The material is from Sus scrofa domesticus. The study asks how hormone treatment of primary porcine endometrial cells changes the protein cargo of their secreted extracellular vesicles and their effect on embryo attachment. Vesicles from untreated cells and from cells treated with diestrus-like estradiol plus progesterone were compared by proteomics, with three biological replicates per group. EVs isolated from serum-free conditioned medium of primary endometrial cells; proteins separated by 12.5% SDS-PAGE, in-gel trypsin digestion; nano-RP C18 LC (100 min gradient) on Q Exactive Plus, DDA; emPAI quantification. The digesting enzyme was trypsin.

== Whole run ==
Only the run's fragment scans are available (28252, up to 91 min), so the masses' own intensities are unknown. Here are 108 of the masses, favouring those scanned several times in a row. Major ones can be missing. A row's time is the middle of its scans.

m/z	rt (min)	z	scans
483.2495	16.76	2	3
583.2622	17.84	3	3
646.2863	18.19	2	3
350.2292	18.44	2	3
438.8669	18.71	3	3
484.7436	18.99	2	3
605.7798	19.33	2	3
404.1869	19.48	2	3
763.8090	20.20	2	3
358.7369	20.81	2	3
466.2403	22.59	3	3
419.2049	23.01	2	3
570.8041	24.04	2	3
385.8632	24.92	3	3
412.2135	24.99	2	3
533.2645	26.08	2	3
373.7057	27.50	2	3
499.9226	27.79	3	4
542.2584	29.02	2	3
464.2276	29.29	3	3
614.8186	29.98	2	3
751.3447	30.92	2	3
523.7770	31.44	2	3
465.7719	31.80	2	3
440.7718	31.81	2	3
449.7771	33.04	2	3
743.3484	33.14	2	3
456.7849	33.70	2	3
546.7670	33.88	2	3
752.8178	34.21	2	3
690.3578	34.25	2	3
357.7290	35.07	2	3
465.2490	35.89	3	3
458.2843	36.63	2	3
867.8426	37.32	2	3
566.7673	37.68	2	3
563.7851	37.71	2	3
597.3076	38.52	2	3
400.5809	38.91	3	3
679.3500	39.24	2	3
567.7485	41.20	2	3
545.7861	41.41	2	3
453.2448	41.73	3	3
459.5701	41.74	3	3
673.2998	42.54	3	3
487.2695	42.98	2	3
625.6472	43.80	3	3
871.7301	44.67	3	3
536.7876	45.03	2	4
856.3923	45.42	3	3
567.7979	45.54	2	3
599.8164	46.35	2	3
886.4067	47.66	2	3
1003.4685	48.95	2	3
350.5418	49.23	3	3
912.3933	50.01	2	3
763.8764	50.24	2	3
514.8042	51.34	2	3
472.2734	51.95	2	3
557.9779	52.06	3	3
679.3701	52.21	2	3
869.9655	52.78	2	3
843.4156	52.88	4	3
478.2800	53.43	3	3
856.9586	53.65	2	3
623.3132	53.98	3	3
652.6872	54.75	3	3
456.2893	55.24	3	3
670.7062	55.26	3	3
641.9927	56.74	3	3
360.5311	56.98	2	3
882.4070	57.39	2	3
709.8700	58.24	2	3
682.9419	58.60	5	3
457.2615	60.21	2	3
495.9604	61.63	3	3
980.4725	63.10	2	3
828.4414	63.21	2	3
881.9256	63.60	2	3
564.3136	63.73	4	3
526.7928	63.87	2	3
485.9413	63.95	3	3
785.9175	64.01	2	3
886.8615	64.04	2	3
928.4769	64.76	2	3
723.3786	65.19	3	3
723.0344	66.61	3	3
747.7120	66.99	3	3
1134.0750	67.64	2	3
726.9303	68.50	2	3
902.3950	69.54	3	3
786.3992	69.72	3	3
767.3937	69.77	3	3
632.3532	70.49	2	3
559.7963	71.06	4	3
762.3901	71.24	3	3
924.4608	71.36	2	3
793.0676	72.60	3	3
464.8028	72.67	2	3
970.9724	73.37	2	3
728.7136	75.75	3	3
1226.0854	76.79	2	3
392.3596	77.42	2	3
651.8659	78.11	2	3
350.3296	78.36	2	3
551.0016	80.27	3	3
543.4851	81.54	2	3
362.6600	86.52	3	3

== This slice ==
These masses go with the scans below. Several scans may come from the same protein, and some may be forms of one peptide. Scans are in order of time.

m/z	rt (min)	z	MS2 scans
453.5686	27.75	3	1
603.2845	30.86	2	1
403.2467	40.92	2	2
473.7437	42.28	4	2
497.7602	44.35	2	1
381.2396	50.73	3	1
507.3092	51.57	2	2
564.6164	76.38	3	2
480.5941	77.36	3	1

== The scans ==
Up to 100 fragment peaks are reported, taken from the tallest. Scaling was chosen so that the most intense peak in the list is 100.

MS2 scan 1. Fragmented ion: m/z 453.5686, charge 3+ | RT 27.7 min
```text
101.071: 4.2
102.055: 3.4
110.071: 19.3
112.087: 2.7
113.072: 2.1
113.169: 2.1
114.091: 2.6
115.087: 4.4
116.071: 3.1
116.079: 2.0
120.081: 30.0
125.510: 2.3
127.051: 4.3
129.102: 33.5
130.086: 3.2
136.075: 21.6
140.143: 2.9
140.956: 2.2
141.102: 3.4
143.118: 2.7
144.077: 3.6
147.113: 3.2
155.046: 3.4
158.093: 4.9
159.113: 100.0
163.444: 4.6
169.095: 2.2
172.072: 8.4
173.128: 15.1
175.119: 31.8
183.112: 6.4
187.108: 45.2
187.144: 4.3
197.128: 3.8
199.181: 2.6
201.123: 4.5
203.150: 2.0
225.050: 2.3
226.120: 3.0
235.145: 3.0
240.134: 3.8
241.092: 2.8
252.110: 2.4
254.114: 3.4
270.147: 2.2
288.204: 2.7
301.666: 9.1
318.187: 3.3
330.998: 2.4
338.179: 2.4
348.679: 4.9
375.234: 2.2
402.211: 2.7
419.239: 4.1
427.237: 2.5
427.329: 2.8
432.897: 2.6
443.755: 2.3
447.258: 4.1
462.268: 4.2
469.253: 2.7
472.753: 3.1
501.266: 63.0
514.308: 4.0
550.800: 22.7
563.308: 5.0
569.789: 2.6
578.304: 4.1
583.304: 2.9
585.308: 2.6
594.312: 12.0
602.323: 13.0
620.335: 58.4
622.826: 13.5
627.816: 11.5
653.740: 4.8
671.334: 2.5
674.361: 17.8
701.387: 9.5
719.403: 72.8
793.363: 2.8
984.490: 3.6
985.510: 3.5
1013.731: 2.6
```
Fragment annotation:
| m/z | ion |
|---|---|
| 175.119 | y1+ |
| 419.239 | y3+ |
| 674.361 | y6+ |
| 472.753 | y8++ |
| 501.266 | y9++ |
| 550.800 | y10++ |
| 594.312 | y11++ |
| 622.826 | y12++ |
| 172.072 | b2+ |
| 158.093 | y1-NH3+ |
| 402.211 | y3-NH3+ |
| 984.490 | y9-NH3+ |
| 585.308 | y11-H2O++ |
| 155.046 | b2-NH3+ |
| 241.092 | b3-H2O+ |
| 144.077 | a2+ |
| 427.237 | internal VGNR |
| 112.087 | imm. R-NH3 |
| 120.081 | imm. F |
Proposed sequence: NGSVGNRPSAPFR - 0.99

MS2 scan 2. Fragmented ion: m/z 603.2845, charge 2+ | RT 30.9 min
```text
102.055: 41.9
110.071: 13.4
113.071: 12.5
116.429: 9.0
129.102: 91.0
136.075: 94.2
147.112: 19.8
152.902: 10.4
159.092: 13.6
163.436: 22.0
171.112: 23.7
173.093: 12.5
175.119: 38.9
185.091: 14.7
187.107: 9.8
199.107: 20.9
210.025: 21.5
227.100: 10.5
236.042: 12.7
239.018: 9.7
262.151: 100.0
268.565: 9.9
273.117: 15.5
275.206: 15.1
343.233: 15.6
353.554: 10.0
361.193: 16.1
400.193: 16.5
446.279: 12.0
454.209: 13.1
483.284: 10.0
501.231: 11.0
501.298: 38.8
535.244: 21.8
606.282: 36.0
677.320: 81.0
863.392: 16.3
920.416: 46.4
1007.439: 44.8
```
Fragment annotation:
| m/z | ion |
|---|---|
| 175.119 | y1+ |
| 262.151 | y2+ |
| 535.244 | y5+ |
| 606.282 | y6+ |
| 677.320 | y7+ |
| 863.392 | y8+ |
| 920.416 | y9+ |
| 1007.439 | y10+ |
| 199.107 | b2+ |
| 171.112 | a2+ |
| 185.091 | internal PS |
| 400.193 | internal WAAA |
| 159.092 | imm. W |
Proposed sequence: TPSGWAAASDSR - 0.90

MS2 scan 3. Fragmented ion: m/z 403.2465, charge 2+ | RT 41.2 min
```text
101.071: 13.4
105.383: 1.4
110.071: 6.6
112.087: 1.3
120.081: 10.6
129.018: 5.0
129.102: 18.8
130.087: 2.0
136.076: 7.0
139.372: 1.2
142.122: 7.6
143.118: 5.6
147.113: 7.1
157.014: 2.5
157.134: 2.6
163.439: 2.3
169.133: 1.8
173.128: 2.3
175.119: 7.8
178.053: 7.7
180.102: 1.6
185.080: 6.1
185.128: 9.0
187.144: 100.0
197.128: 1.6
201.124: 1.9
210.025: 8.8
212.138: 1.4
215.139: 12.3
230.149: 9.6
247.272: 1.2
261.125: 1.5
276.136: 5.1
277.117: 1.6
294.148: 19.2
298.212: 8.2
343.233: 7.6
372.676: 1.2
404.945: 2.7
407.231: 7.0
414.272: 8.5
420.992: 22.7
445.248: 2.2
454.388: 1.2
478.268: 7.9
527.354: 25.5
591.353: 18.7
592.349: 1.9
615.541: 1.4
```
Fragment annotation:
| m/z | ion |
|---|---|
| 147.113 | y1+ |
| 294.148 | y2+ |
| 407.231 | y3+ |
| 478.268 | y4+ |
| 591.353 | y5+ |
| 215.139 | b2+ |
| 129.102 | y1-H2O+ |
| 130.087 | y1-NH3+ |
| 230.149 | y2-CH4SO+ |
| 276.136 | y2-H2O+ |
| 343.233 | y3-CH4SO+ |
| 414.272 | y4-CH4SO+ |
| 527.354 | y5-CH4SO+ |
| 197.128 | b2-H2O+ |
| 187.144 | a2+ |
| 157.134 | internal LA-CO |
| 185.128 | internal LA |
| 261.125 | internal LM(ox) |
| 298.212 | internal ILA |
| 445.248 | internal LALM(ox) |
Proposed sequence: TILALM(ox)K - 0.99

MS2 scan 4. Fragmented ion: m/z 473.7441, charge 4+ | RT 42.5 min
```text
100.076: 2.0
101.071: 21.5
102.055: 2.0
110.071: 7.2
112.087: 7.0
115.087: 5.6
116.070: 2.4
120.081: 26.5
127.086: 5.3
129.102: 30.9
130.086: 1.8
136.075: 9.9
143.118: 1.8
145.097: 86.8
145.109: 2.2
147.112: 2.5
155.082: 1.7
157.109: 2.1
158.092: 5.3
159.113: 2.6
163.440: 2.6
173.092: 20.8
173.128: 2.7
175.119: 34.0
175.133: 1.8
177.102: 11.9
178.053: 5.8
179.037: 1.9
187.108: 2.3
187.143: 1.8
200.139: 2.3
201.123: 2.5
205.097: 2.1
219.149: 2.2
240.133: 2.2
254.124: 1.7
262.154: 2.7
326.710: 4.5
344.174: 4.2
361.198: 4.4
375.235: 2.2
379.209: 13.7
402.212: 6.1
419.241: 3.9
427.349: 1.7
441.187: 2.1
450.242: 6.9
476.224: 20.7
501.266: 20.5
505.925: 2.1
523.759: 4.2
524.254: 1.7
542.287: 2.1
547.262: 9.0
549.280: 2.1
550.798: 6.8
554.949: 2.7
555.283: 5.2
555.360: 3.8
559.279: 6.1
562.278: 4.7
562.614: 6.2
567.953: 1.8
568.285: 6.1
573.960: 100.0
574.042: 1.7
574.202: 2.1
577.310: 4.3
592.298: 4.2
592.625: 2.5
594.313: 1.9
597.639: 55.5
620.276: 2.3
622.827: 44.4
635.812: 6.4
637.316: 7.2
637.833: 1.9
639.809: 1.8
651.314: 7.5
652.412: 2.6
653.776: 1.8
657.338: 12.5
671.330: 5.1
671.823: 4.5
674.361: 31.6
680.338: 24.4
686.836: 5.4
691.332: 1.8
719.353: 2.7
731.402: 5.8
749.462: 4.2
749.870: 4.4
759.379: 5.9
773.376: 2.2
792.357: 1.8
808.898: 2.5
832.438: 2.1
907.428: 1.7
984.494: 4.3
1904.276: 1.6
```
Against scan 1, the neutral mass is about 533.26 Da heavier. Recurring here: that scan's y1+, y3+, y6+, y9++, y10++, y11++ and y12++.
Fragment annotation:
| m/z | ion |
|---|---|
| 175.119 | y1+ |
| 419.241 | y3+ |
| 577.310 | y5+ |
| 674.361 | y6+ |
| 501.266 | y9++ |
| 550.798 | y10++ |
| 594.313 | y11++ |
| 622.827 | y12++ |
| 680.338 | y13++ |
| 505.925 | y14+++ |
| 554.949 | y15+++ |
| 573.960 | y16+++ |
| 597.639 | y17+++ |
| 173.092 | b2+ |
| 792.357 | b8+ |
| 524.254 | b16+++ |
| 157.109 | y1-H2O+ |
| 158.092 | y1-NH3+ |
| 402.212 | y3-NH3+ |
| 657.338 | y6-NH3+ |
| 984.494 | y9-NH3+ |
| 542.287 | y10-NH3++ |
| 671.330 | y13-H2O++ |
| 671.823 | y13-NH3++ |
| 749.870 | y14-NH3++ |
| 155.082 | b2-H2O+ |
| 145.097 | a2+ |
| 159.113 | internal SV-CO |
| 177.102 | internal GF-CO |
| 187.108 | internal SV |
| 205.097 | internal GF |
| 361.198 | internal GFR |
| 476.224 | internal GFRN(deam) |
| 112.087 | imm. R-NH3 |
| 120.081 | imm. F |
| 555.283 | y15+++ 13C |
Proposed sequence: TAGFRN(deam)GSVGNRPSAPFR - 0.99

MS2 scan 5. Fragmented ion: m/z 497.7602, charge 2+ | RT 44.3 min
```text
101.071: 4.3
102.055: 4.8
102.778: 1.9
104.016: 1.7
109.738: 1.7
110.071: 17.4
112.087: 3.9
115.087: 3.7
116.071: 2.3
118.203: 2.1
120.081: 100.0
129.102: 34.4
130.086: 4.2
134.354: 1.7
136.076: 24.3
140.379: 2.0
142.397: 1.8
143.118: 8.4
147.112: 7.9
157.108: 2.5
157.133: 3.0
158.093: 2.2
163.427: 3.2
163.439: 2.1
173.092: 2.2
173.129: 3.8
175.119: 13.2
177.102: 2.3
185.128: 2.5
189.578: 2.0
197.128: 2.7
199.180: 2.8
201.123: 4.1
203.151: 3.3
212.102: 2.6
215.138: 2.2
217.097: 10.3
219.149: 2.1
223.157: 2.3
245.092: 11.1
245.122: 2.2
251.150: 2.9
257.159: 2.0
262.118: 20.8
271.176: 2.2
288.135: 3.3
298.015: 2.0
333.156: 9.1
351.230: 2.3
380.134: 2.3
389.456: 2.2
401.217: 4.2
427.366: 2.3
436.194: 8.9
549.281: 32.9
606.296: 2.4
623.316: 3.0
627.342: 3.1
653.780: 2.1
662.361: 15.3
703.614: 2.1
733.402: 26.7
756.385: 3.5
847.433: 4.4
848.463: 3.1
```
Fragment annotation:
| m/z | ion |
|---|---|
| 175.119 | y1+ |
| 436.194 | y3+ |
| 549.281 | y4+ |
| 662.361 | y5+ |
| 733.402 | y6+ |
| 847.433 | y7+ |
| 262.118 | b2+ |
| 333.156 | b3+ |
| 157.108 | y1-H2O+ |
| 158.093 | y1-NH3+ |
| 245.122 | y2-NH3+ |
| 245.092 | b2-NH3+ |
| 157.133 | internal AI-CO |
| 185.128 | internal AI |
| 288.135 | internal LC[+71.0371] |
| 112.087 | imm. R-NH3 |
| 120.081 | imm. F |
Proposed sequence: FNAILC[+71.0371]SR - 0.90

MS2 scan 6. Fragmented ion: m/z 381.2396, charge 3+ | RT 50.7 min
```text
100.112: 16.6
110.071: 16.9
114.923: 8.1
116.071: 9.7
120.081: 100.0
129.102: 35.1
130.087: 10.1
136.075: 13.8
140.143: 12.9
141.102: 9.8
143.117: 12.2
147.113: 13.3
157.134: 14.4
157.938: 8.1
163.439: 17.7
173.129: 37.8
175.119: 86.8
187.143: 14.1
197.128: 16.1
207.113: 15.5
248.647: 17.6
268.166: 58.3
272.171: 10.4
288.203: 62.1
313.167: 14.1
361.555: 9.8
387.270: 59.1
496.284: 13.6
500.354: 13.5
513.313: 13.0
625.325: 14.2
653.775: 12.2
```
Fragment annotation:
| m/z | ion |
|---|---|
| 175.119 | y1+ |
| 288.203 | y2+ |
| 387.270 | y3+ |
| 500.354 | y4+ |
| 513.313 | b4+ |
| 496.284 | b4-NH3+ |
| 248.647 | b4-NH3++ |
| 625.325 | b5-NH3+ |
| 313.167 | b5-NH3++ |
Proposed sequence: KRLDELVLR - 0.99

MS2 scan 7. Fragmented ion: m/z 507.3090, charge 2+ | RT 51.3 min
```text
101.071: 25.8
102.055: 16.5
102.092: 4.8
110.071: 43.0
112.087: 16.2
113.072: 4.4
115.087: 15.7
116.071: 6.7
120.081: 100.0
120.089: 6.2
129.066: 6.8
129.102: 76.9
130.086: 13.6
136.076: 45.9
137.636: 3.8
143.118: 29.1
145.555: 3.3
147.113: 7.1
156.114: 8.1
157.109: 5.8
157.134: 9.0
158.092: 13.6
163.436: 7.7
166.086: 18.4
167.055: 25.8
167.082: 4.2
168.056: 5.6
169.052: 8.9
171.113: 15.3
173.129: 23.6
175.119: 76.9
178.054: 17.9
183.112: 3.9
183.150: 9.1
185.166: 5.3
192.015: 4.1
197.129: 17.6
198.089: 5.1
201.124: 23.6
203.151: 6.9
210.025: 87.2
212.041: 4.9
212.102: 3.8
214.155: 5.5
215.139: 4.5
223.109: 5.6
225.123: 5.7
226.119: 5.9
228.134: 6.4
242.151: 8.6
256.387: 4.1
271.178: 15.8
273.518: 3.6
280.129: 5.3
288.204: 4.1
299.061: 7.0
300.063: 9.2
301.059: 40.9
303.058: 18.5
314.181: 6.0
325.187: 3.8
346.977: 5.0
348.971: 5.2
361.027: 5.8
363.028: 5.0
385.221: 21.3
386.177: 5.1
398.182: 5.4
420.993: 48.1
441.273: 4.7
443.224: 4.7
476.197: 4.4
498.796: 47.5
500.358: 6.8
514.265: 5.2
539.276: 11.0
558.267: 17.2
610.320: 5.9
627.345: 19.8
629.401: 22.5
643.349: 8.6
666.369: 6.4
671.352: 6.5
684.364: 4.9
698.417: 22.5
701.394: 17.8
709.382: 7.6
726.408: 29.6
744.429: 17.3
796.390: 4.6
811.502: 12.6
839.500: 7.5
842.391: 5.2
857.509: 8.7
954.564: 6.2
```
Compared with scan 6, the neutral mass is about 128.09 Da lighter. The peaks in common include that scan's y1+, y2+ and y4+. Moved by the same mass: that scan's b4+ to 385.221 (b3+ here).
Fragment annotation:
| m/z | ion |
|---|---|
| 175.119 | y1+ |
| 288.204 | y2+ |
| 500.358 | y4+ |
| 629.401 | y5+ |
| 744.429 | y6+ |
| 857.509 | y7+ |
| 385.221 | b3+ |
| 514.265 | b4+ |
| 627.345 | b5+ |
| 314.181 | b5++ |
| 726.408 | b6+ |
| 839.500 | b7+ |
| 157.109 | y1-H2O+ |
| 158.092 | y1-NH3+ |
| 271.178 | y2-NH3+ |
| 610.320 | b5-NH3+ |
| 709.382 | b6-NH3+ |
| 698.417 | a6+ |
| 811.502 | a7+ |
| 498.796 | prec-NH3++ |
| 102.055 | imm. E |
| 112.087 | imm. R-NH3 |
Proposed sequence: RLDELVLR - 0.99

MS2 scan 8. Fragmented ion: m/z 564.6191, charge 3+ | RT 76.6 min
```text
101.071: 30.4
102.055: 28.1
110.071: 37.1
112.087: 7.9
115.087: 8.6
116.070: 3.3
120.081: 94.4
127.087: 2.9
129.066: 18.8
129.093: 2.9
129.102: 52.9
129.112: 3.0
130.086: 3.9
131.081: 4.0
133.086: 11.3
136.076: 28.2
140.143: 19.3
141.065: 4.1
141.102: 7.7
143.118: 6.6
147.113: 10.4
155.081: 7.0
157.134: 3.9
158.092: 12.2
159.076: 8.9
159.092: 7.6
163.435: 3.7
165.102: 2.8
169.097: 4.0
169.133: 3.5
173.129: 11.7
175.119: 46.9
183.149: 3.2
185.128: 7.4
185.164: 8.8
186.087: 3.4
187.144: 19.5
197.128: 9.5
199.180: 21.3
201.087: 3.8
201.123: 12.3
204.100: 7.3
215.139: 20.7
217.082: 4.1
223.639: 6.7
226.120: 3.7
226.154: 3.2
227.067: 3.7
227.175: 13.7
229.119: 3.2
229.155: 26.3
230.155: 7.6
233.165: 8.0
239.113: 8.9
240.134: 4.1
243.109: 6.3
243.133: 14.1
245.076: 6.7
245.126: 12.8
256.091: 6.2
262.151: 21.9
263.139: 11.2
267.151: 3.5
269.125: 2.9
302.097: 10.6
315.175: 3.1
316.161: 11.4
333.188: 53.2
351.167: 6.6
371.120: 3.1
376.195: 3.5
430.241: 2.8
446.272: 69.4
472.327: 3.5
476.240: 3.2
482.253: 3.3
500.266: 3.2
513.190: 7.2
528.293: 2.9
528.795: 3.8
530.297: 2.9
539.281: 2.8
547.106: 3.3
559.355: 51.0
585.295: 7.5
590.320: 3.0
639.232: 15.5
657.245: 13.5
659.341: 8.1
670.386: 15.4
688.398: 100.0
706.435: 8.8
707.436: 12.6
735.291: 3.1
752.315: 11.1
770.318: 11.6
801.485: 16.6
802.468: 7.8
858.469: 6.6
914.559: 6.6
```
Fragment annotation:
| m/z | ion |
|---|---|
| 175.119 | y1+ |
| 262.151 | y2+ |
| 333.188 | y3+ |
| 446.272 | y4+ |
| 223.639 | y4++ |
| 559.355 | y5+ |
| 688.398 | y6+ |
| 801.485 | y7+ |
| 914.559 | y8+ |
| 129.066 | b2+ |
| 186.087 | b3+ |
| 245.126 | y2-NH3+ |
| 315.175 | y3-H2O+ |
| 316.161 | y3-NH3+ |
| 670.386 | y6-H2O+ |
| 269.125 | b4-H2O+ |
| 513.190 | b6-H2O+ |
| 101.071 | a2+ |
| 158.092 | a3+ |
| 102.055 | imm. E |
| 112.087 | imm. R-NH3 |
| 129.112 | imm. R |
Proposed sequence: GAGTDEAC[+71.0371]LIEILASR at M+2 - 0.90

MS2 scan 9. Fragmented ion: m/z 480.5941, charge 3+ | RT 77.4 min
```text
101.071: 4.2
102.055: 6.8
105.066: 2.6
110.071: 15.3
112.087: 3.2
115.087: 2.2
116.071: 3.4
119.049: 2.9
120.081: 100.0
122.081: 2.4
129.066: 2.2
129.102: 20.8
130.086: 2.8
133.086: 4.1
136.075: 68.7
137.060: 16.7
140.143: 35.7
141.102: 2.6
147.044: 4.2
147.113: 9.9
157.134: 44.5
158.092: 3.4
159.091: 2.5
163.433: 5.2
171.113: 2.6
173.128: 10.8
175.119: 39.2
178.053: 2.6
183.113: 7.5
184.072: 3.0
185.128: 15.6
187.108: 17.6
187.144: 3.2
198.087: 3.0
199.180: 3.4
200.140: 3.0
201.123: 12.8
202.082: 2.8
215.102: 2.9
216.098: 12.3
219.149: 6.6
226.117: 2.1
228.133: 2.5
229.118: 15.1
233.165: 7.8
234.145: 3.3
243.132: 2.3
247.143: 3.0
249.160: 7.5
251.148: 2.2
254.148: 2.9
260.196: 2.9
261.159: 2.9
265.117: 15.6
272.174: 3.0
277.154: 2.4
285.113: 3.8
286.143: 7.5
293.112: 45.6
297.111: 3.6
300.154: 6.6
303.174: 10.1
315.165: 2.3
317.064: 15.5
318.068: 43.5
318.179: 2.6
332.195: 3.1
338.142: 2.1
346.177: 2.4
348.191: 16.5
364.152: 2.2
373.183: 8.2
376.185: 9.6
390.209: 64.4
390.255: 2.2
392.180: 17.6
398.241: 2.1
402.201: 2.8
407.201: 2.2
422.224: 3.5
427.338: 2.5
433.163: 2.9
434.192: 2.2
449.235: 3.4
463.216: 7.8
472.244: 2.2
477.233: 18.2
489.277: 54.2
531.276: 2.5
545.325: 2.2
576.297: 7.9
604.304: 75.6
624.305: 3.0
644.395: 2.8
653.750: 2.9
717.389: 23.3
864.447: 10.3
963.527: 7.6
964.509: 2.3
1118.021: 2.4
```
Fragment annotation:
| m/z | ion |
|---|---|
| 175.119 | y1+ |
| 303.174 | y2+ |
| 390.209 | y3+ |
| 489.277 | y4+ |
| 604.304 | y5+ |
| 717.389 | y6+ |
| 963.527 | y8+ |
| 185.128 | b2+ |
| 348.191 | b3+ |
| 477.233 | b4+ |
| 576.297 | b5+ |
| 158.092 | y1-NH3+ |
| 373.183 | y3-NH3+ |
| 157.134 | a2+ |
| 449.235 | a4+ |
| 187.108 | internal VS |
| 198.087 | internal SQ-H2O |
| 201.123 | internal EV-CO |
| 215.102 | internal DV |
| 216.098 | internal SQ |
| 219.149 | internal VF-CO |
| 229.118 | internal EV |
| 233.165 | internal FL-CO |
| 247.143 | internal VF |
| 249.160 | internal LY-CO |
| 261.159 | internal FL |
| 265.117 | internal YE-CO |
| 277.154 | internal LY |
| 293.112 | internal YE |
| 315.165 | internal VSQ |
| 376.185 | internal EVF |
| 392.180 | internal YEV |
| 101.071 | imm. Q |
| 102.055 | imm. E |
| 112.087 | imm. R-NH3 |
| 120.081 | imm. F |
| 136.075 | imm. Y |
Proposed sequence: ALYEVFLDVSQR - 0.90

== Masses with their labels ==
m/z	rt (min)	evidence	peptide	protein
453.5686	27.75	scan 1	NGSVGNRPSAPFR	GPRC5B
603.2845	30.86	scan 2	TPSGWAAASDSR	GGT1
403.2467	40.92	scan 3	TILALM(ox)K	Annexin (A0A480XZU6)
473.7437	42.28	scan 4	TAGFRN(deam)GSVGNRPSAPFR	GPRC5B
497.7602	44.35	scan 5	FNAILC[+71.0371]SR	Annexin (A0A480XZU6)
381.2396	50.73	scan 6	KRLDELVLR	DNASE1L1
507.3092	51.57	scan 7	RLDELVLR	DNASE1L1
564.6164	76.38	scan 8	GAGTDEAC[+71.0371]LIEILASR at M+2	Annexin (A0A480XZU6)
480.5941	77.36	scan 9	ALYEVFLDVSQR	DNASE1L1

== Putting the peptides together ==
- Scans 1 and 4: 2 peptides of G protein-coupled receptor class C group 5 member B (GPRC5B, A0A8D1MV48). These scans cover residues 339-356 of its 409 residues.
- Scans 3, 5 and 8: 3 peptides of Annexin (A0A480XZU6). These scans cover residues 344-350, 366-381 and 458-465 of its 584 residues.
- Scans 6, 7 and 9: 3 peptides of Deoxyribonuclease-1-like 1 (DNASE1L1, Q2QDF0). These scans cover residues 171-182 and 204-212 of its 315 residues.